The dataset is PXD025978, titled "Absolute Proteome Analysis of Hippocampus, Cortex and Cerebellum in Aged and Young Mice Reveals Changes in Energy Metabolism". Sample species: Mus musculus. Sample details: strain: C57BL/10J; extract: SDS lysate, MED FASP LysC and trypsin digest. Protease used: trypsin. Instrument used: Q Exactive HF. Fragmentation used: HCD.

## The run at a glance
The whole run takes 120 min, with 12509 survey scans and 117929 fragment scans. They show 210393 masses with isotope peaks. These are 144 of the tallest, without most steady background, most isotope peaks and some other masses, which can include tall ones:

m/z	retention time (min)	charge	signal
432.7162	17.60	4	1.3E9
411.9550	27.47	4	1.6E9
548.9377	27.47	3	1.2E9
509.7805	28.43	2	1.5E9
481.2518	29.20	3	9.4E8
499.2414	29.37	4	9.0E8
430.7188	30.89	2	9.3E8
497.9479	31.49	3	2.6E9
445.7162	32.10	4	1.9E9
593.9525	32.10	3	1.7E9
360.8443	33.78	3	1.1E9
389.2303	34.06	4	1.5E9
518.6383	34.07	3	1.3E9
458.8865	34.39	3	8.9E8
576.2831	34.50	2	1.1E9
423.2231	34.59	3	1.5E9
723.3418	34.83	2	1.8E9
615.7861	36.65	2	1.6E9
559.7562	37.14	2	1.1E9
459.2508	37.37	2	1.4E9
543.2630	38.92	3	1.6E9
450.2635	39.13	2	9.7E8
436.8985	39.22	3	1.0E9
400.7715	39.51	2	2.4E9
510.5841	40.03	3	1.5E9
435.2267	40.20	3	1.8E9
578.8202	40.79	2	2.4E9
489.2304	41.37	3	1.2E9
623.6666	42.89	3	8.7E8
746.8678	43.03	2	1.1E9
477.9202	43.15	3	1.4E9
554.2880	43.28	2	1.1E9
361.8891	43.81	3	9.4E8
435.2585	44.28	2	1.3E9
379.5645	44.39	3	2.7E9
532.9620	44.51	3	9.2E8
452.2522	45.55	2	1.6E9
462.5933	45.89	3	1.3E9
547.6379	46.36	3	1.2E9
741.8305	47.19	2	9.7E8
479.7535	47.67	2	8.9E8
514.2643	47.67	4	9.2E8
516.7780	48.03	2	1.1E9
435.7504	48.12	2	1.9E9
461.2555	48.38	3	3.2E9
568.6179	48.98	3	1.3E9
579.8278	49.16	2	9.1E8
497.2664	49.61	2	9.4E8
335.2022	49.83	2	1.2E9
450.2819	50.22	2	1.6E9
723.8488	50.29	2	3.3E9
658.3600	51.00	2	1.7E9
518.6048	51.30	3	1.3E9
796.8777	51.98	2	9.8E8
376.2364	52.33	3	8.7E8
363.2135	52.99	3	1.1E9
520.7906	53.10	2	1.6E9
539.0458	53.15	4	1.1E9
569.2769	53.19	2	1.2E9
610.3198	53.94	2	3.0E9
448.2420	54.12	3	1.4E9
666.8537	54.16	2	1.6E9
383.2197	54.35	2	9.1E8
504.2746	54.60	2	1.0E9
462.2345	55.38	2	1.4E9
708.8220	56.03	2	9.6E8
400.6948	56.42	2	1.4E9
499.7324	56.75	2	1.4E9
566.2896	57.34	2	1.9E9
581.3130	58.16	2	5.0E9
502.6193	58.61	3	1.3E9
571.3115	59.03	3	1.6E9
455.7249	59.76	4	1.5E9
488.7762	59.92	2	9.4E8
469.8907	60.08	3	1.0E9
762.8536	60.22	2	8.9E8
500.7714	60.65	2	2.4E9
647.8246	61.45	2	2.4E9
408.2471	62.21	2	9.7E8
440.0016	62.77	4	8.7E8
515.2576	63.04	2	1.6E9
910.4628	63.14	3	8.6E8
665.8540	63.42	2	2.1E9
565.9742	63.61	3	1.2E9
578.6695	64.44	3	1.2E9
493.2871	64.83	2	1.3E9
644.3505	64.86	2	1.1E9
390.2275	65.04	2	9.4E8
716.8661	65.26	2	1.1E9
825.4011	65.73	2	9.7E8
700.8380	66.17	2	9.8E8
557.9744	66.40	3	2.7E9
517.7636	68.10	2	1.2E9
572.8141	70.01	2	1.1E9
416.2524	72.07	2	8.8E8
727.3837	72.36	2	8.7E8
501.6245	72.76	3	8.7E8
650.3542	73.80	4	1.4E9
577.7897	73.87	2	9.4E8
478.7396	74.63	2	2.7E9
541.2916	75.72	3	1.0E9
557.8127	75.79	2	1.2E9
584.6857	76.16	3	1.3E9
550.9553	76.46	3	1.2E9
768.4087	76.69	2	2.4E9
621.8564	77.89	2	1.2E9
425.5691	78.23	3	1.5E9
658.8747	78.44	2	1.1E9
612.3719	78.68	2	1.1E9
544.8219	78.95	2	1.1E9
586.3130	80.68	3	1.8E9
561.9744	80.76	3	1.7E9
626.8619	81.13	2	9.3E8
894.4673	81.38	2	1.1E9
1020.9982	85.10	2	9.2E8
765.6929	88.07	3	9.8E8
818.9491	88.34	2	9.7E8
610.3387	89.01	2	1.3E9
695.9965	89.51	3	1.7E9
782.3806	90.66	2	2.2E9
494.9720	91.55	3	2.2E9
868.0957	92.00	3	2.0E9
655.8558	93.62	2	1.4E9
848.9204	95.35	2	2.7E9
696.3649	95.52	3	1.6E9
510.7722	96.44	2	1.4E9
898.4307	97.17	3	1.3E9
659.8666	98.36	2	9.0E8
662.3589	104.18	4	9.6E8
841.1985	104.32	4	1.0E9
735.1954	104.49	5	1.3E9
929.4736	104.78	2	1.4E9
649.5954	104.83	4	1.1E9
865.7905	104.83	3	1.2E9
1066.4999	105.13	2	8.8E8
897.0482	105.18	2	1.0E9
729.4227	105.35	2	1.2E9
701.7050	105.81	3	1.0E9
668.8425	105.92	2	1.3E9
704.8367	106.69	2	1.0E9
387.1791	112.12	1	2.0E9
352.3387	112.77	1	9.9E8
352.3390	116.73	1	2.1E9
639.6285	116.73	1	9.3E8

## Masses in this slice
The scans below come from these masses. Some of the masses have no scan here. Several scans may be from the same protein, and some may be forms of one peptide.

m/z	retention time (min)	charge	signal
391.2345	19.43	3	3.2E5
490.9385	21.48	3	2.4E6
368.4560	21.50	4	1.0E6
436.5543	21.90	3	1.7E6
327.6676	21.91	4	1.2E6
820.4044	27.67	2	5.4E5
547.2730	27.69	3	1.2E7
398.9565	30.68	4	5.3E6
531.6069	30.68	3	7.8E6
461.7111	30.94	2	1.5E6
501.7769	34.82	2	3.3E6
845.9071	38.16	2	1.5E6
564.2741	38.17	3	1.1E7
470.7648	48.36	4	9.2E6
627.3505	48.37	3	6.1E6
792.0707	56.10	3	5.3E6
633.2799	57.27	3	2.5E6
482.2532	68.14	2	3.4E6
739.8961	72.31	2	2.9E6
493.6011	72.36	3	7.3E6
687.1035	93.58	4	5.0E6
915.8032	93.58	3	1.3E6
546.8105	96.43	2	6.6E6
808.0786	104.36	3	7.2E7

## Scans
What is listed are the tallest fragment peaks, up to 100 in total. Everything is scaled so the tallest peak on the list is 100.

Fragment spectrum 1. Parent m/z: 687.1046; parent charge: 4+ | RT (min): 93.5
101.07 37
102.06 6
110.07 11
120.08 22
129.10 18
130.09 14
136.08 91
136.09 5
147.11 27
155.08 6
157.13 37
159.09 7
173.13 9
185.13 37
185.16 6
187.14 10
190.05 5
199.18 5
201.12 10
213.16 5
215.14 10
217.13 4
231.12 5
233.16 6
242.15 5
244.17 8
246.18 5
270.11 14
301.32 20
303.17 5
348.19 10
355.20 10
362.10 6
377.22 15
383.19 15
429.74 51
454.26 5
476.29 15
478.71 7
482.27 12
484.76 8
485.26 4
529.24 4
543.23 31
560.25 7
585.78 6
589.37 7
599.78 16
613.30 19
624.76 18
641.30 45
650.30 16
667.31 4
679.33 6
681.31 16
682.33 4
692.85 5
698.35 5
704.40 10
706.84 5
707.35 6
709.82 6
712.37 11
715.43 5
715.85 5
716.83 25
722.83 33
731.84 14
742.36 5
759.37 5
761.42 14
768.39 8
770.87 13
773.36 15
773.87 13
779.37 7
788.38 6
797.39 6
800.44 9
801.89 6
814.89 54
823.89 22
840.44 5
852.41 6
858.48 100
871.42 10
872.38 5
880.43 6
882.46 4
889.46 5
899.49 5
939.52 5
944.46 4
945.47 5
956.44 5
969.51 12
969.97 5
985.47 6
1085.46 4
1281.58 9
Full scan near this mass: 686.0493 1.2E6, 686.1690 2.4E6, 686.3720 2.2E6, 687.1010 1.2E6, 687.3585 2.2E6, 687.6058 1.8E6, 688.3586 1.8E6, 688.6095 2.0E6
Identified fragments: y1 +K (147.11), y2 +V (246.18), y3 +M (377.22), y4 +V (476.29), y5 +I (589.37), y6 +D (704.40), y7 +G (761.42), y8 +P (858.48), y8^2+ (429.74), y17^2+ (969.51), b2 +AL (185.13), b3 +Y (348.19), b12^2+ (716.83), b13^2+ +I (773.36), b14^2+ +T (823.89), b15^2+ +I (880.43), b16^2+ +Q (944.46), y1-H2O (129.10), y1-NH3 (130.09), y9-H2O^2+ (484.76), y9-NH3^2+ (485.26), y16-H2O^2+ (882.46), b14-H2O^2+ (814.89), b15-H2O^2+ (871.42), a2 (157.13), internal PG (155.08), internal IV-CO (185.16), internal IT-CO (187.14), internal IV (213.16), internal IT (215.14), internal VM (231.12), internal IQ (242.15), internal PGD (270.11), internal PGDI (383.19), internal PGDIVM (613.30), Imm-Q (101.07), Imm-E (102.06), Imm-H (110.07), Imm-F (120.08), Imm-Y (136.08)
Ranked matches:
1. ALYPFESRSHDEITIQPGDIVMVK, probability 0.99

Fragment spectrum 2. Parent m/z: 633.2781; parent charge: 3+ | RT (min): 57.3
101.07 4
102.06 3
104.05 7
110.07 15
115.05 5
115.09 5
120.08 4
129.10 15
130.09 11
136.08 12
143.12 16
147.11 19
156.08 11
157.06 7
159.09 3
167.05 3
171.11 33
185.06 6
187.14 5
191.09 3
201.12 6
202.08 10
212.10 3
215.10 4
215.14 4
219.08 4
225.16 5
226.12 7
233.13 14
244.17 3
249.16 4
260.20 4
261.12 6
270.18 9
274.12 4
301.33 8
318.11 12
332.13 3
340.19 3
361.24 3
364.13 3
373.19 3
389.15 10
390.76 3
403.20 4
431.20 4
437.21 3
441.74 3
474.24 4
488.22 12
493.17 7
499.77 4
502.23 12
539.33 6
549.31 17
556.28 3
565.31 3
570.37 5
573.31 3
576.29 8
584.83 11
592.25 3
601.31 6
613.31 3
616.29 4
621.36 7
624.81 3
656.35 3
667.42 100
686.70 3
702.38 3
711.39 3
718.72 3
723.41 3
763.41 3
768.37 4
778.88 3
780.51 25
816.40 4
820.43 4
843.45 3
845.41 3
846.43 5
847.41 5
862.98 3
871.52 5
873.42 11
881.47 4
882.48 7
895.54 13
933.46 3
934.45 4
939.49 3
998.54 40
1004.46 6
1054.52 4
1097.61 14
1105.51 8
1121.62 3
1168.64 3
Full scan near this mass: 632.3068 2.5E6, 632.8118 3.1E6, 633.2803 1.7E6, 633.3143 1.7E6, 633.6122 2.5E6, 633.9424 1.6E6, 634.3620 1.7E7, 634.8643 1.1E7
Identified fragments: y1 +K (147.11), y3 +IT (361.24), y5 +CH (601.31), y7 +SQ (816.40), y8 +G (873.42), y8^2+ (437.21), y9 +M (1004.46), y10 +T (1105.51), b2 +SN (202.08), y1-H2O (129.10), y1-NH3 (130.09), b2-NH3 (185.06), Imm-Q (101.07), Imm-E (102.06), Imm-M (104.05), Imm-H (110.07), Imm-Y (136.08)
Ranked matches:
1. SNPYCEVTMGSQCHITK, probability 0.99

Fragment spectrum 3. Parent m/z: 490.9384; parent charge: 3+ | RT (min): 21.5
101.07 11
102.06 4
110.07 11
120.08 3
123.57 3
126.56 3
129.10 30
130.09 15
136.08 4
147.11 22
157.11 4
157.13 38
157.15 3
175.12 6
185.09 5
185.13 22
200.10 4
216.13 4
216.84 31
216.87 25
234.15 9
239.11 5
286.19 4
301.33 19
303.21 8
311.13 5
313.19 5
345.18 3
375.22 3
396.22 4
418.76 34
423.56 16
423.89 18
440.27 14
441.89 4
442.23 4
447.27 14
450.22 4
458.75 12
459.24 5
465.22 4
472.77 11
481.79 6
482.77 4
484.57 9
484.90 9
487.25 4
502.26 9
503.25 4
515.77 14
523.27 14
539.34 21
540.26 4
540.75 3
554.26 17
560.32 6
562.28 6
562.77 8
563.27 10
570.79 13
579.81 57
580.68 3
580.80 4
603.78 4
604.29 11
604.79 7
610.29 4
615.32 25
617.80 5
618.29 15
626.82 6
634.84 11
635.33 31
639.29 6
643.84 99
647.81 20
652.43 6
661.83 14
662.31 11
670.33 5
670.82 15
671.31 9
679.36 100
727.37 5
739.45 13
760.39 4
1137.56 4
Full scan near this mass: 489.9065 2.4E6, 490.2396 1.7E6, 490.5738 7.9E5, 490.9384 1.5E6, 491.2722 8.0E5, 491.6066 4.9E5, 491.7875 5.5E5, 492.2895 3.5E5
Identified fragments: y1 +K (147.11), y2 +R (303.21), y4 +QE (560.32), y5^2+ +E (345.18), y6 +A (760.39), y7^2+ +R (458.75), y8^2+ +E (523.27), y9^2+ +L (579.81), y10^2+ +Q (643.84), y11^2+ +A (679.36), b2 +LA (185.13), b3 +Q (313.19), y1-H2O (129.10), y1-NH3 (130.09), y2-NH3 (286.19), y10-H2O^2+ (634.84), y10-NH3^2+ (635.33), a2 (157.13), internal AQ (200.10), Imm-Q (101.07), Imm-E (102.06)
Ranked matches:
1. LAQLERAEQERK, probability 0.99

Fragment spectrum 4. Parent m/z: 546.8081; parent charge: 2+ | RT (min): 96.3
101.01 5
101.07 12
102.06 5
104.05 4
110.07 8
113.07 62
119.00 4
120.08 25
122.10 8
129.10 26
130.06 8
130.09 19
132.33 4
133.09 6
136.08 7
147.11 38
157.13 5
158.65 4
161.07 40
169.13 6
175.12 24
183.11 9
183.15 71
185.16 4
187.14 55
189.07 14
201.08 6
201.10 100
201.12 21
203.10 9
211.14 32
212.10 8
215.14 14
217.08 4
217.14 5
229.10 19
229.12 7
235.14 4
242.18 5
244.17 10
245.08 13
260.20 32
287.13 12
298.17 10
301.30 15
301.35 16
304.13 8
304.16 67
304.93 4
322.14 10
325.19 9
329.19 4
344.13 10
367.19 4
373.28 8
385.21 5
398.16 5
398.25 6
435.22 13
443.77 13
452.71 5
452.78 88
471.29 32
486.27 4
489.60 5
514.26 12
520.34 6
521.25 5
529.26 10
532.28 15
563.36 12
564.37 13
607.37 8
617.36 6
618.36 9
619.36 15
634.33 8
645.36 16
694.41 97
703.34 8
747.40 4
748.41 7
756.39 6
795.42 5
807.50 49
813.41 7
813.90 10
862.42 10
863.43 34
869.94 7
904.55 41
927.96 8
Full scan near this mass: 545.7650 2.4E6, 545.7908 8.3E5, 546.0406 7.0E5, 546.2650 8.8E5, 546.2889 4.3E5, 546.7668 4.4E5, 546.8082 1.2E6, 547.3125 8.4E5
Identified fragments: y1 +K (147.11), y2 +L (260.20), y3 +I (373.28), y4 +F (520.34), y5 +S (607.37), y6 +S (694.41), y7 +L (807.50), y8 +P (904.55), y8^2+ (452.78), b2 +GM (189.07), y1-H2O (129.10), y1-NH3 (130.09), y2-H2O (242.18), y8-H2O^2+ (443.77), a2 (161.07), internal PLS (298.17), internal SSF-H2O (304.13), internal SSF (322.14), internal PLSS (385.21), internal LSSF (435.22), internal PLSSF (532.28), internal PLSSFI (645.36), Imm-M (104.05), Imm-F (120.08)
Ranked matches:
1. GMPLSSFILK, probability 0.50
2. GMPLSSFLLK, probability 0.50
Leucine and isoleucine cannot be told apart here.

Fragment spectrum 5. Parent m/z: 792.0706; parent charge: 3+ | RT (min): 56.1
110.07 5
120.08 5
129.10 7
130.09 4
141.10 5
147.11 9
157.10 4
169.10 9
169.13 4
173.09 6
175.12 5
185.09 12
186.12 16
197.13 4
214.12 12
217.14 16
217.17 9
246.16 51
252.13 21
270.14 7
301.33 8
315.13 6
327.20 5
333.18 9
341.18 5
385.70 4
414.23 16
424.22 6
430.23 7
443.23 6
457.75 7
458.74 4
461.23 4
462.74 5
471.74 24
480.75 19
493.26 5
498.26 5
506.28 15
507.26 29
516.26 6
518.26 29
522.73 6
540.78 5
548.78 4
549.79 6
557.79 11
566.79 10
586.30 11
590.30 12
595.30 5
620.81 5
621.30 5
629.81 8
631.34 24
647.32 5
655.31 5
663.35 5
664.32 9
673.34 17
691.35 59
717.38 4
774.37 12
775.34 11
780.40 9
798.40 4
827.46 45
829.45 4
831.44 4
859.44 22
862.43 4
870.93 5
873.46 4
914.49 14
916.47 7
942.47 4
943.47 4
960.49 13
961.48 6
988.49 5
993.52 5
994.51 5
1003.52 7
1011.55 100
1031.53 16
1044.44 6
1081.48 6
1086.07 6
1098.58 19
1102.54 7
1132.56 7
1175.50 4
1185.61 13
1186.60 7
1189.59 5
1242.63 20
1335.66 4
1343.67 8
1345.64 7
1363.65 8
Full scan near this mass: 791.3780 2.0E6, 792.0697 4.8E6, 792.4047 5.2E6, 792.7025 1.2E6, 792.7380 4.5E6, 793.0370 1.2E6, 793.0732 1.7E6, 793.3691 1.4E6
Identified fragments: y1 +K (147.11), y3 +GE (333.18), y4 +Q (461.23), y5 +G (518.26), y6 +L (631.34), y8 +PV (827.46), y8^2+ (414.23), y9 +S (914.49), y9^2+ (457.75), y10 +P (1011.55), y10^2+ (506.28), y11 +S (1098.58), y11^2+ (549.79), y12 +S (1185.61), y13 +G (1242.63), y14 +T (1343.67), b4 (443.23), b5 +F (590.30), b6 +T (691.35), b8 +PA (859.44), b8^2+ (430.23), b9 +T (960.49), b9^2+ (480.75), b10 +A (1031.53), b10^2+ (516.26), b11 +T (1132.56), b11^2+ (566.79), b12 +G (1189.59), b12^2+ (595.30), b14 +SS (1363.65), b16^2+ +PS (774.37), y1-H2O (129.10), y1-NH3 (130.09), y10-H2O (993.52), y10-NH3 (994.51), y11-H2O^2+ (540.78), y14-H2O^2+ (663.35), b6-H2O (673.34), b7-H2O^2+ (385.70), b9-H2O (942.47), b9-NH3 (943.47), b9-H2O^2+ (471.74), b10-H2O^2+ (507.26), b11-H2O^2+ (557.79), b12-H2O^2+ (586.30), b13-H2O^2+ (629.81), b14-H2O (1345.64), a14 (1335.66), internal PA-CO (141.10), internal SP-CO (157.10), internal PA (169.10), internal PV-CO (169.13), internal AT (173.09), internal SP (185.09), internal PV (197.13), internal TPA-H2O (252.13), internal TPA (270.14), internal QGE (315.13), internal PATA (341.18), Imm-F (120.08)
Ranked matches:
1. QRSAFTPATATGSSPSPVLGQGEK, probability 0.95

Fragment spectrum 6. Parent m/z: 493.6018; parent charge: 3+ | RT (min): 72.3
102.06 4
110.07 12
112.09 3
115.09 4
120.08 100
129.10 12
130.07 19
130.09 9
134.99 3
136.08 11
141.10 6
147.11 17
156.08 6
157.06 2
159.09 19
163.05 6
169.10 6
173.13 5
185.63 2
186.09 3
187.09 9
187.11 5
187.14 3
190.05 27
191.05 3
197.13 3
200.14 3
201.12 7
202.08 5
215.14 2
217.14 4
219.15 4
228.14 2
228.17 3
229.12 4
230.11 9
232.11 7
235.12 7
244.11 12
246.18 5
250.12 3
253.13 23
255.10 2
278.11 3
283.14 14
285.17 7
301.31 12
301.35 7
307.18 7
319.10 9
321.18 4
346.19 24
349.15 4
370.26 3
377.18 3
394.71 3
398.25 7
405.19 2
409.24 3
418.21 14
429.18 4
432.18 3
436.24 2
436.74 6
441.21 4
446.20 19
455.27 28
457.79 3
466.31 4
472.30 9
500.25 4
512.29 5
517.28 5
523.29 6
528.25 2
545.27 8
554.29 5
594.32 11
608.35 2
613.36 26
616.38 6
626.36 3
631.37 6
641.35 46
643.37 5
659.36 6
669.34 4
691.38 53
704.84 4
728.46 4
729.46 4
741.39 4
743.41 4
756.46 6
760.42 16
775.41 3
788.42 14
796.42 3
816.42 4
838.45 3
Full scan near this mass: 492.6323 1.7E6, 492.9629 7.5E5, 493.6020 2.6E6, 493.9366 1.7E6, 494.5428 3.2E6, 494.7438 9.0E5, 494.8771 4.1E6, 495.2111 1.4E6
Identified fragments: y1 +K (147.11), y2 +V (246.18), y3 +Y (409.24), y4 +N (523.29), y5 +A (594.32), y6 +P (691.38), y6^2+ (346.19), y7 +F (838.45), b2 +RQ (285.17), b3 +I (398.25), b4 +G (455.27), b4^2+ (228.14), b5 +W (641.35), b5^2+ (321.18), b6 +F (788.42), b6^2+ (394.71), y1-H2O (129.10), y1-NH3 (130.09), y2-H2O (228.17), a3 (370.26), a5 (613.36), a6 (760.42), internal PA-CO (141.10), internal PA (169.10), internal AN (186.09), internal NY-CO (250.12), internal NY (278.11), internal PAN (283.14), internal ANY (349.15), internal NYV (377.18), internal PANY (446.20), internal PANYV (545.27), Imm-R-NH3 (112.09), Imm-F (120.08), Imm-Y (136.08), Imm-W (159.09)
Ranked matches:
1. RQIGWFPANYVK, probability 0.99

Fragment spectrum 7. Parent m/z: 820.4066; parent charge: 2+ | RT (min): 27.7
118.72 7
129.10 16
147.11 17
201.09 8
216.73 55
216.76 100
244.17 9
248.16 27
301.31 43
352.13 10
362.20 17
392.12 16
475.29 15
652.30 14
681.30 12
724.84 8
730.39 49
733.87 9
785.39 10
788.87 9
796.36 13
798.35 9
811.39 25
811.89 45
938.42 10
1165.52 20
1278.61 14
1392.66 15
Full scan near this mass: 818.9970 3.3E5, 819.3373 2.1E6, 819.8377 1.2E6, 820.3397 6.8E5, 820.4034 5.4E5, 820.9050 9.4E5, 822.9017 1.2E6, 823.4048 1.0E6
Identified fragments: y1 +K (147.11), y2 +T (248.16), y3 +N (362.20), y4 +L (475.29), b6 (652.30), b8 +SG (796.36), b12 (1165.52), b13 +L (1278.61), b14 +N (1392.66), y1-H2O (129.10), precursor-H2O^2+ (811.39), precursor-NH3^2+ (811.89)
Ranked matches:
1. SSSFSRSGPGSQLNTK, probability 0.90

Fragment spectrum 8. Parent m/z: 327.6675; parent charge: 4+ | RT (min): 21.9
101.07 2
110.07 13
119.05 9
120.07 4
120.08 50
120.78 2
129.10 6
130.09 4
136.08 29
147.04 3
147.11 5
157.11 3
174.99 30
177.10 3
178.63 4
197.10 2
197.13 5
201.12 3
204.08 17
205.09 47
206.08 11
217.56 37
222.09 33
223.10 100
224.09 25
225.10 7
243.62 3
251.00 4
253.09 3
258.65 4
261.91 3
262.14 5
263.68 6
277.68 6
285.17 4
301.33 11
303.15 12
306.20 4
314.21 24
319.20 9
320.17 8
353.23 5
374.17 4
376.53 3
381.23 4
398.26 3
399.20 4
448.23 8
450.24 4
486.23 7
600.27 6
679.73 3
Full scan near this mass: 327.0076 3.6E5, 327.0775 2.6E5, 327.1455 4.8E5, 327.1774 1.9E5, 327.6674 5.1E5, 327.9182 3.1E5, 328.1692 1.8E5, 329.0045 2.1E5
Identified fragments: y1 +K (147.11), y2 +D (262.14), y3 +H (399.20), y4 +S (486.23), y4^2+ (243.62), y5 +N (600.27), y6^2+ +F (374.17), b2 +YR (320.17), b3 +Q (448.23), y1-H2O (129.10), y1-NH3 (130.09), b2-NH3 (303.15), Imm-Q (101.07), Imm-H (110.07), Imm-F (120.08), Imm-Y (136.08)
Ranked matches:
1. YRQLFNSHDK, probability 0.99

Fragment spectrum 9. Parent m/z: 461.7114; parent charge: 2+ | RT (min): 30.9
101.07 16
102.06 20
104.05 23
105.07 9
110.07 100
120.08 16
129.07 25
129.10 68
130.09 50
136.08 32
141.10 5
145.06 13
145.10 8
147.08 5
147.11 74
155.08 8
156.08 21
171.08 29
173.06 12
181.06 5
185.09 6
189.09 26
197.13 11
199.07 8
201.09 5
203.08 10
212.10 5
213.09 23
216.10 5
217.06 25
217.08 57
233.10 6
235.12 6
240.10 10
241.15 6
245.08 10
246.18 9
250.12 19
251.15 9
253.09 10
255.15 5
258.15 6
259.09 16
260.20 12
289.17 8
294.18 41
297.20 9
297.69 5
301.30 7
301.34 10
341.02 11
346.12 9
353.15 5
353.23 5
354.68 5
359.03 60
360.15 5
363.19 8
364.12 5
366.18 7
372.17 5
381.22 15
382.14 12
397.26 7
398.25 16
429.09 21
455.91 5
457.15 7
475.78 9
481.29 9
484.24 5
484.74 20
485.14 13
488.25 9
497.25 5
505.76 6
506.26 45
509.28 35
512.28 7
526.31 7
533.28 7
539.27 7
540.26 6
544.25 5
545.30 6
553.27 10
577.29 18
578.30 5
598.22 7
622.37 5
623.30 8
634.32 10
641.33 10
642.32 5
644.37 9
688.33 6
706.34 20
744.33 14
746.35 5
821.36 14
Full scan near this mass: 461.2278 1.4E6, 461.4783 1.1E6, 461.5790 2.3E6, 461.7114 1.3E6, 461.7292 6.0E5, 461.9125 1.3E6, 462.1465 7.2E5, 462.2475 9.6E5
Identified fragments: y1 +K (147.11), y2 +F (294.18), y4 +PD (506.26), y5 +A (577.29), y6 +E (706.34), y7 +D (821.36), b2 +TD (217.08), b3 +E (346.12), y1-H2O (129.10), y1-NH3 (130.09), y4-H2O (488.25), y6-H2O (688.33), b2-H2O (199.07), a2 (189.09), internal PDF (360.15), Imm-E (102.06), Imm-F (120.08)
Ranked matches:
1. TDEAPDFK, probability 0.99

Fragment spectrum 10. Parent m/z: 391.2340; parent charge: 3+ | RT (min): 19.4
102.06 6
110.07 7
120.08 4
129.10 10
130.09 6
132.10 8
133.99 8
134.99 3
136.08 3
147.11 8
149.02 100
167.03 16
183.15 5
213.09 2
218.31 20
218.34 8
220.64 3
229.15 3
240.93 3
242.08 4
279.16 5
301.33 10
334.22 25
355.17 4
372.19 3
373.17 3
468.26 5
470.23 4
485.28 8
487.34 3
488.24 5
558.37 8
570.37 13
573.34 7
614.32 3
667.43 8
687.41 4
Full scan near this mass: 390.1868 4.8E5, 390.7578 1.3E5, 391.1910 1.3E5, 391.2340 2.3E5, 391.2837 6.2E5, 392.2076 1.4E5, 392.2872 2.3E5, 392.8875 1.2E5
Identified fragments: y1 +K (147.11), y4 +ARL (487.34), y5 +A (558.37), y6 +E (687.41), b3 +QRS (372.19), b4 +L (485.28), b5 +E (614.32), y1-H2O (129.10), y1-NH3 (130.09), b3-NH3 (355.17), b4-NH3 (468.26), Imm-E (102.06)
Ranked matches:
1. QRSLEAARLK, probability 0.90

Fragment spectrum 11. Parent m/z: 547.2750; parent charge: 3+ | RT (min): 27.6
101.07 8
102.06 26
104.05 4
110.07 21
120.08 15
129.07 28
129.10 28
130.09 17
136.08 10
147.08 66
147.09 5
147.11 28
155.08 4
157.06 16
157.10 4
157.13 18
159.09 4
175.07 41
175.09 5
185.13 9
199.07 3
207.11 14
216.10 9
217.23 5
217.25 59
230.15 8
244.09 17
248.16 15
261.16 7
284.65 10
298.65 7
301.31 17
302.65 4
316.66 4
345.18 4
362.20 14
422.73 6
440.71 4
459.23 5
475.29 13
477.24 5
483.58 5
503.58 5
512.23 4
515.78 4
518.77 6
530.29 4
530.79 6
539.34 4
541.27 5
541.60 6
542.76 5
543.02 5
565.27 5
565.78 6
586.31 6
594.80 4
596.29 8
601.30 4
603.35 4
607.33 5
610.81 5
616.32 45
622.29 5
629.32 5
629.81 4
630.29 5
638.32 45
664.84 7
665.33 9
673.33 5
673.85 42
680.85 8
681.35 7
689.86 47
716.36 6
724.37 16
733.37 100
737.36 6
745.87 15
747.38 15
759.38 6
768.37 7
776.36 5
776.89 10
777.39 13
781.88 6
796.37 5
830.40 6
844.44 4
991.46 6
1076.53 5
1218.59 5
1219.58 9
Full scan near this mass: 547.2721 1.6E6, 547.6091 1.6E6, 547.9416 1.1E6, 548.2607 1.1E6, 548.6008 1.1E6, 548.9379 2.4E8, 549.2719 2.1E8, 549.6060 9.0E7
The same neutral mass as scan 7, at another charge and at about the same time. Recurring here: scan 7's b8, y1, y2, y3 and y4.
Identified fragments: y1 +K (147.11), y2 +T (248.16), y3 +N (362.20), y4 +L (475.29), y5 +Q (603.35), y8^2+ +PGS (422.73), y12^2+ (616.32), y13^2+ +F (689.86), y14^2+ +S (733.37), y15^2+ +S (776.89), b2 +SS (175.07), b8 (796.37), y1-H2O (129.10), y1-NH3 (130.09), y2-H2O (230.15), y3-NH3 (345.18), y5-NH3 (586.31), y12-H2O^2+ (607.33), y13-H2O^2+ (680.85), y13-NH3^2+ (681.35), y14-H2O^2+ (724.37), y15-NH3^2+ (768.37), b2-H2O (157.06), b3-H2O (244.09), a2 (147.08), precursor-H2O^3+ (541.27), precursor-NH3^3+ (541.60), internal GP (155.08), internal SQ (216.10), Imm-Q (101.07), Imm-F (120.08), y15^2+ isotope (777.39)
Ranked matches:
1. SSSFSRSGPGSQLNTK, probability 0.99

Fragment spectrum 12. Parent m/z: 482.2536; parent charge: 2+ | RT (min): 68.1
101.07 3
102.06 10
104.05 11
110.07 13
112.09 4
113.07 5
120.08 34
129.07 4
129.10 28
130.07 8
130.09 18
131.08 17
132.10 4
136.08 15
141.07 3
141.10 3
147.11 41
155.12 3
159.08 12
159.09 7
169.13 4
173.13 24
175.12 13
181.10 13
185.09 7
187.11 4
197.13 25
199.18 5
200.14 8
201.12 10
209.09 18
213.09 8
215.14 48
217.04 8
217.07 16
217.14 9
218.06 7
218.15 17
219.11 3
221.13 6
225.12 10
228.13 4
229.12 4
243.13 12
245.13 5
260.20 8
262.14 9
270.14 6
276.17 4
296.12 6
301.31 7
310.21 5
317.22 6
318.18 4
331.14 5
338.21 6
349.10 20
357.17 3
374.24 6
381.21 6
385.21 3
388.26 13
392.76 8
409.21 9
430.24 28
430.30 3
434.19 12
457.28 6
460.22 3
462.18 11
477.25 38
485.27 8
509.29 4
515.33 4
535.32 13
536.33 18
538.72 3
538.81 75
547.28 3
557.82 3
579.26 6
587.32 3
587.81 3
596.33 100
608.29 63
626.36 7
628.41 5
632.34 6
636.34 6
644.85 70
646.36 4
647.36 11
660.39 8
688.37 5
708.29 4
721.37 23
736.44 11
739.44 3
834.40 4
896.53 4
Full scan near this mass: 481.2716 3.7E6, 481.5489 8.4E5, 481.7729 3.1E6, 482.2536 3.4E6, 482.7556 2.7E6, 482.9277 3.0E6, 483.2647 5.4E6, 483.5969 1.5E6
Identified fragments: y1 +K (147.11), y2 +I (260.20), y3 +N (374.24), y4 +C (477.25), y5 +M (608.29), y6 +I (721.37), b2 +EL (243.13), y1-H2O (129.10), y1-NH3 (130.09), y4-NH3 (460.22), b2-H2O (225.12), b3-H2O (338.21), a1 (102.06), a2 (215.14), internal CNI (331.14), internal MCN (349.10), internal IMCN (462.18), Imm-M (104.05)
Ranked matches:
1. ELIMCNIK, probability 0.99

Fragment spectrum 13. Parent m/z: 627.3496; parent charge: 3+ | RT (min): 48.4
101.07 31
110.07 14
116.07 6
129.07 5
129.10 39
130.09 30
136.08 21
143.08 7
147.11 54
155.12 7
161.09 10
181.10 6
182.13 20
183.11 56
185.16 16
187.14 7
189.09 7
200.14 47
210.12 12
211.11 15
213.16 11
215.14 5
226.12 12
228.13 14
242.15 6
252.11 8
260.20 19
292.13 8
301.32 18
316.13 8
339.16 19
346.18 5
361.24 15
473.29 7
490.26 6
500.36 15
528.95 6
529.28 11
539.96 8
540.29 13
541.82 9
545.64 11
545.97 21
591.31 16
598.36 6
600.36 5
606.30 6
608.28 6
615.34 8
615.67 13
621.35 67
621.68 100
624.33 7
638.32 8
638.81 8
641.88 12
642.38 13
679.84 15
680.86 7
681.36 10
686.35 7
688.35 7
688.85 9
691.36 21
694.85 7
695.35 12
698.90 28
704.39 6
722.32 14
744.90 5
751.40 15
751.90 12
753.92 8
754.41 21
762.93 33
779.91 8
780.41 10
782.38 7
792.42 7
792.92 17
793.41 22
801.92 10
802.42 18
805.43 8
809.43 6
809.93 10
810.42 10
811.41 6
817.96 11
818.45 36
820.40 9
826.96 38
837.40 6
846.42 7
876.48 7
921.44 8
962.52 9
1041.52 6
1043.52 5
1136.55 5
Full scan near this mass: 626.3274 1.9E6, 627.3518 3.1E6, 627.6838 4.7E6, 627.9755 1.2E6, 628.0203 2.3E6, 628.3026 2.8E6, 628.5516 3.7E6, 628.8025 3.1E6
Identified fragments: y1 +K (147.11), y2 +L (260.20), y3 +T (361.24), y8^2+ (473.29), y9^2+ +H (541.82), y10^2+ +L (598.36), y11^2+ +S (641.88), y12^2+ +N (698.90), y13^2+ +Q (762.93), y14^2+ +Q (826.96), b2 +QV (228.13), y1-H2O (129.10), y1-NH3 (130.09), y13-H2O^2+ (753.92), y13-NH3^2+ (754.41), y14-H2O^2+ (817.96), y14-NH3^2+ (818.45), b2-H2O (210.12), b2-NH3 (211.11), b3-NH3 (339.16), b11-NH3^2+ (638.81), b12-H2O^2+ (694.85), b12-NH3^2+ (695.35), b13-H2O^2+ (751.40), b13-NH3^2+ (751.90), b14-H2O^2+ (801.92), b14-NH3^2+ (802.42), a1 (101.07), a2 (200.14), precursor-H2O^3+ (621.35), precursor-NH3^3+ (621.68), internal LT-CO (187.14), internal LT (215.14), Imm-H (110.07), y11^2+ isotope (642.38)
Ranked matches:
1. QVQQNSLHRDSLLTLK, probability 0.99
Likely also present: NHLDQNPQLQWNTTEPSRTCK, 4+, precursor 628.30. Ions: b2 (252.11), b5 (608.28), y6 (691.36), y7 (820.40), y8 (921.44)

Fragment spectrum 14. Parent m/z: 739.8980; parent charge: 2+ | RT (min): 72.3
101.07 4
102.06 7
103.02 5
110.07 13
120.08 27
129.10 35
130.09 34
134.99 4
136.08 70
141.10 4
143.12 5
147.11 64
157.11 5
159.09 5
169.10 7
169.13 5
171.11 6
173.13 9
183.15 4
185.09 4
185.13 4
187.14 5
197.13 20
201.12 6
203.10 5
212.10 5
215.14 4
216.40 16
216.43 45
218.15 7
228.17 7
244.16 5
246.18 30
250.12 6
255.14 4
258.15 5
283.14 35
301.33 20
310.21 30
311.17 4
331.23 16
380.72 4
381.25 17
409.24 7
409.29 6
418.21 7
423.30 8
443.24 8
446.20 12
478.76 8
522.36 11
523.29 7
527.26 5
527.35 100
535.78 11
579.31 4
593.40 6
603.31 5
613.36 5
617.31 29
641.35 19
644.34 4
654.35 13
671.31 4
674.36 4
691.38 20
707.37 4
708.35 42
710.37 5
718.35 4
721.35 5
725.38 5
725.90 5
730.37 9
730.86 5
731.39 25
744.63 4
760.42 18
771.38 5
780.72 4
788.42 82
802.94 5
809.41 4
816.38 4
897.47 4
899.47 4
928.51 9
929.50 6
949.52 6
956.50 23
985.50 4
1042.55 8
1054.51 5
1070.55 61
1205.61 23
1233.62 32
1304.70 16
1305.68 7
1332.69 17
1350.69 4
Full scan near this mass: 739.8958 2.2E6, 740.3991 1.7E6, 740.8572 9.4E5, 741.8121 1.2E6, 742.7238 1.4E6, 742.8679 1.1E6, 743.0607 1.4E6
The same neutral mass as scan 6, in a different charge state and at about the same time. The peaks in common include that scan's b5, b6, y1, y2, y4 and y6.
Identified fragments: y1 +K (147.11), y2 +V (246.18), y4 +NY (523.29), y6 +PA (691.38), b5 (641.35), b6 +F (788.42), b7^2+ +P (443.24), b8 +A (956.50), b8^2+ (478.76), b9 +N (1070.55), b9^2+ (535.78), b10 +Y (1233.62), b10^2+ (617.31), b11 +V (1332.69), y1-H2O (129.10), y1-NH3 (130.09), y2-H2O (228.17), y6-NH3 (674.36), y11-NH3 (1305.68), b6-NH3 (771.38), b9-NH3^2+ (527.26), a5 (613.36), a6 (760.42), a8 (928.51), a9 (1042.55), precursor-NH3^2+ (731.39), internal PA-CO (141.10), internal IG-CO (143.12), internal PA (169.10), internal IG (171.11), internal PAN (283.14), internal PANY (446.20), Imm-Q (101.07), Imm-F (120.08), Imm-Y (136.08), Imm-W (159.09)
Ranked matches:
1. RQIGWFPANYVK, probability 0.99

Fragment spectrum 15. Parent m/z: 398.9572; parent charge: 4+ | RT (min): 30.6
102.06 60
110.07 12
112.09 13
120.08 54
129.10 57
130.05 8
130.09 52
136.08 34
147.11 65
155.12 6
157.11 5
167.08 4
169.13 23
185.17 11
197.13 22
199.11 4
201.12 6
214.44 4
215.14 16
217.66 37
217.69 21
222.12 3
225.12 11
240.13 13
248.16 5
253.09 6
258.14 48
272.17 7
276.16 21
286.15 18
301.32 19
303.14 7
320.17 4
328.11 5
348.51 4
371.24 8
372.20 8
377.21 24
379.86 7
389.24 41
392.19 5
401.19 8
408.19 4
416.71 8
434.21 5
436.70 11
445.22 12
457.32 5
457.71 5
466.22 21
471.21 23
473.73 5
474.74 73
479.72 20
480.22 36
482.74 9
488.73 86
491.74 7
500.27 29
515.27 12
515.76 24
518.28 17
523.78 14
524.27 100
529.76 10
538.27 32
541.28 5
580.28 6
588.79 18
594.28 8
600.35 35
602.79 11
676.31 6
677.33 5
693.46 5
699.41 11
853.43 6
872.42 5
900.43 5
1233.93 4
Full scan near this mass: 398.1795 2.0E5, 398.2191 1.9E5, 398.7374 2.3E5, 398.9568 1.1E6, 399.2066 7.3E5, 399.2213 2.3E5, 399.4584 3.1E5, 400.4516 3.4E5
Identified fragments: y1 +K (147.11), y2 +E (276.16), y3 +L (389.24), y4 +E (518.28), y9^2+ (523.78), b2 +RE (286.15), b5 +NFE (676.31), b6^2+ +R (416.71), b7^2+ +G (445.22), b8^2+ +S (488.73), b9^2+ +V (538.27), b10^2+ +E (602.79), y1-H2O (129.10), y1-NH3 (130.09), y2-H2O (258.14), y4-H2O (500.27), y10-NH3^2+ (588.79), b6-NH3^2+ (408.19), b7-NH3^2+ (436.70), b8-H2O^2+ (479.72), b8-NH3^2+ (480.22), b9-NH3^2+ (529.76), b10-NH3^2+ (594.28), a3 (372.20), Imm-E (102.06), Imm-R-NH3 (112.09), Imm-F (120.08)
Ranked matches:
1. RENFERGSVELEK, probability 0.99

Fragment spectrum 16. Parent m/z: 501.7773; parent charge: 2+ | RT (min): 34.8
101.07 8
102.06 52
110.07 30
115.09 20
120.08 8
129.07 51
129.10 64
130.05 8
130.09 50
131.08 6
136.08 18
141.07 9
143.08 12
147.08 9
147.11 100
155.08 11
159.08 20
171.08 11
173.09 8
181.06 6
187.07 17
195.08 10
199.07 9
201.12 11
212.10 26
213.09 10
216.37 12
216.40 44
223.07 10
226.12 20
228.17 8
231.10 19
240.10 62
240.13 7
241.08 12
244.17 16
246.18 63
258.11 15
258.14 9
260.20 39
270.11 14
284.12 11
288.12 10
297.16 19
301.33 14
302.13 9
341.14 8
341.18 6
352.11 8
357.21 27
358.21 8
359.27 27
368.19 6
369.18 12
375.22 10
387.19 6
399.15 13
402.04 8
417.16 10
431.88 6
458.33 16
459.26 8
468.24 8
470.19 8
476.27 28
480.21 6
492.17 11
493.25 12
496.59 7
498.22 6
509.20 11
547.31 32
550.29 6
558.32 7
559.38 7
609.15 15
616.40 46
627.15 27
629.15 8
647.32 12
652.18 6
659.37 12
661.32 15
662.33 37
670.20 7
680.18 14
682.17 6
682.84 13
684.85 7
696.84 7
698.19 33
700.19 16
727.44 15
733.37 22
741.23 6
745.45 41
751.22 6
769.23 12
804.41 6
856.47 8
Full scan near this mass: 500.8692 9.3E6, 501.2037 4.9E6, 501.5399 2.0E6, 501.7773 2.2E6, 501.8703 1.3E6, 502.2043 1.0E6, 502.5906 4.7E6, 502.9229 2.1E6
Identified fragments: y1 +K (147.11), y2 +L (260.20), y3 +V (359.27), y4 +V (458.33), y5 +T (559.38), y6 +G (616.40), y7 +E (745.45), b2 +EQ (258.11), y1-H2O (129.10), y1-NH3 (130.09), y7-H2O (727.44), b2-H2O (240.10), b2-NH3 (241.08), a1 (102.06), internal GTV-H2O (240.13), internal GTV (258.14), internal EGT-H2O (270.11), internal EGT (288.12), internal GTVV (357.21), internal EGTV (387.19), Imm-Q (101.07)
Ranked matches:
1. EQEGTVVLK, probability 0.99

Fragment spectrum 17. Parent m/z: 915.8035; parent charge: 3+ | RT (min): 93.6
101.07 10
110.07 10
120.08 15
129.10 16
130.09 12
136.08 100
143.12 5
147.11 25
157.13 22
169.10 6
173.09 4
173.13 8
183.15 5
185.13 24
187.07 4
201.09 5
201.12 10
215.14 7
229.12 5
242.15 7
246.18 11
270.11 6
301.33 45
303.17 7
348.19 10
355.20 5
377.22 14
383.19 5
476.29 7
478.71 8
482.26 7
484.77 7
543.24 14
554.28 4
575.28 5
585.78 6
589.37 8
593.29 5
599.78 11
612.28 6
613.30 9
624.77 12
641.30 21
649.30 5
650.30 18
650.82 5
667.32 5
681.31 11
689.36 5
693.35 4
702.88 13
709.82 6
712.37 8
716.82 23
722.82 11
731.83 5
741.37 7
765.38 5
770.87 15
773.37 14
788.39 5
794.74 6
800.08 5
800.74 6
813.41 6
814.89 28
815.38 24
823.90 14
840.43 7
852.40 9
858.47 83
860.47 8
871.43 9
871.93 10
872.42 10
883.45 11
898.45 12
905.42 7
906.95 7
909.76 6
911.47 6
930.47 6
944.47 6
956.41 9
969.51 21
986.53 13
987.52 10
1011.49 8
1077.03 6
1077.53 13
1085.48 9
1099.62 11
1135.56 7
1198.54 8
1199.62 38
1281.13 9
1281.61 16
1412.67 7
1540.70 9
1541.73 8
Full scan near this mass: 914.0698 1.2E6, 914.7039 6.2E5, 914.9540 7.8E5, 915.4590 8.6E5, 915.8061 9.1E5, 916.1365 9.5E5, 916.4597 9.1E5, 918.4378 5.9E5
The same neutral mass as scan 1, at another charge and at about the same time. Shared peaks include scan 1's b16^2+, y1, y2, y3, y4, y5, y8 and y17^2+.
Identified fragments: y1 +K (147.11), y2 +V (246.18), y3 +M (377.22), y4 +V (476.29), y5 +I (589.37), y8 +PGD (858.47), y9 +Q (986.53), y10 +I (1099.62), y17^2+ (969.51), y21^2+ (1199.62), y21^3+ (800.08), y22^2+ +Y (1281.13), b2 +AL (185.13), b3 +Y (348.19), b12^2+ (716.82), b13^2+ +I (773.37), b14^2+ +T (823.90), b16^2+ +IQ (944.47), b20^2+ (1135.56), y1-H2O (129.10), y1-NH3 (130.09), y9-H2O^2+ (484.77), b14-H2O^2+ (814.89), b14-NH3^2+ (815.38), b15-H2O^2+ (871.43), b15-NH3^2+ (871.93), a2 (157.13), internal DI-CO (201.12), internal IT (215.14), internal DI (229.12), internal IQ (242.15), internal PGD (270.11), internal PGDI (383.19), internal PGDIV (482.26), internal PGDIVM (613.30), Imm-Q (101.07), Imm-H (110.07), Imm-F (120.08), Imm-Y (136.08)
Ranked matches:
1. ALYPFESRSHDEITIQPGDIVMVK, probability 0.99

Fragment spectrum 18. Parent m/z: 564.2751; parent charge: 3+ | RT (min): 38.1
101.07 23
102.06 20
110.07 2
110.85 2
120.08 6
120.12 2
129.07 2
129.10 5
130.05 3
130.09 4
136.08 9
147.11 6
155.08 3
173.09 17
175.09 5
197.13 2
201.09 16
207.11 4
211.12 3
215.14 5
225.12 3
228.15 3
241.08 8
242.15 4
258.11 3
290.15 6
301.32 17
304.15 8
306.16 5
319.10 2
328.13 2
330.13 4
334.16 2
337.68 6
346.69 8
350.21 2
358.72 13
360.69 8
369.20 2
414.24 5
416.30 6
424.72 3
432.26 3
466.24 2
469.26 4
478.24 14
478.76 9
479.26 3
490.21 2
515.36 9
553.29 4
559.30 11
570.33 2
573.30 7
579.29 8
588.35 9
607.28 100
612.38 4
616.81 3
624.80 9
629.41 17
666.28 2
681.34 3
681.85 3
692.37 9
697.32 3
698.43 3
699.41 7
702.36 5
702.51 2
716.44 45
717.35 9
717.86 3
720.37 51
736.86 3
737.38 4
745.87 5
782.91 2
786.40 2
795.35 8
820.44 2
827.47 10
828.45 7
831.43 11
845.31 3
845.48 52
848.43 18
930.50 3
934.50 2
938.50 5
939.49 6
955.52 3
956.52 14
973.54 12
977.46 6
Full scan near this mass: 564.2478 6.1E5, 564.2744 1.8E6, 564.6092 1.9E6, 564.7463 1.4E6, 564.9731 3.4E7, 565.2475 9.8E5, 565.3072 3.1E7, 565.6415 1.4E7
Identified fragments: y1 +K (147.11), y3 +RE (432.26), y5 +GV (588.35), y7 +NE (831.43), y8 +V (930.50), y10^2+ +SQ (573.30), y11^2+ +C (624.80), y12^2+ +L (681.34), y13^2+ +E (745.87), b2 +AE (201.09), b3 +E (330.13), y1-H2O (129.10), y1-NH3 (130.09), y5-H2O (570.33), y13-H2O^2+ (736.86), a2 (173.09), Imm-Q (101.07), Imm-E (102.06), y12^2+ isotope (681.85)
Ranked matches:
1. AEELCSQVNEGVREK, probability 0.90

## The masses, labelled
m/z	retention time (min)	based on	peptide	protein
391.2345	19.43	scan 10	QRSLEAARLK	Itsn1
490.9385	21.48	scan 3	LAQLERAEQERK	Itsn1
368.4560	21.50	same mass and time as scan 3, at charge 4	LAQLERAEQERK	Itsn1
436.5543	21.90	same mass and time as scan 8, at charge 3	YRQLFNSHDK	Itsn1
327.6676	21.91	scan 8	YRQLFNSHDK	Itsn1
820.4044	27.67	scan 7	SSSFSRSGPGSQLNTK	Itsn1
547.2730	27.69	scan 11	SSSFSRSGPGSQLNTK	Itsn1
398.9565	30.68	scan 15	RENFERGSVELEK	Itsn1
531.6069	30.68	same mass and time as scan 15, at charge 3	RENFERGSVELEK	Itsn1
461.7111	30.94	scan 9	TDEAPDFK	Itsn1
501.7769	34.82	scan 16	EQEGTVVLK	Itsn1
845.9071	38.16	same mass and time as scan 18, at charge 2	AEELCSQVNEGVREK	Itsn1 (or a close relative)
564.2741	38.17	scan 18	AEELCSQVNEGVREK	Itsn1 (or a close relative)
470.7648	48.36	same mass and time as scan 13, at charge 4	QVQQNSLHRDSLLTLK	Itsn1
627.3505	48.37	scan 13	QVQQNSLHRDSLLTLK	Itsn1
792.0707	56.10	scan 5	QRSAFTPATATGSSPSPVLGQGEK	Itsn1
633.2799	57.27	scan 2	SNPYCEVTMGSQCHITK	Itsn1
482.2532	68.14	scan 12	ELIMCNIK	Itsn1
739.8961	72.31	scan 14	RQIGWFPANYVK	Itsn1
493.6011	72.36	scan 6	RQIGWFPANYVK	Itsn1
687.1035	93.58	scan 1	ALYPFESRSHDEITIQPGDIVMVK	a variant or close relative of Itsn1
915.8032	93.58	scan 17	ALYPFESRSHDEITIQPGDIVMVK	a variant or close relative of Itsn1
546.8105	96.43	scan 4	GMPLSSFILK (I or L uncertain)	Itsn1 (or a close relative)
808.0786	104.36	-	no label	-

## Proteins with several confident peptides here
- Scans 1, 2, 3, 4, 5, 6, 7, 8, 9, 10, 11, 12, 13, 14, 15, 16, 17 and 18: 15 peptides of Intersectin-1 (Itsn1, Q9Z0R4) or of its close relatives.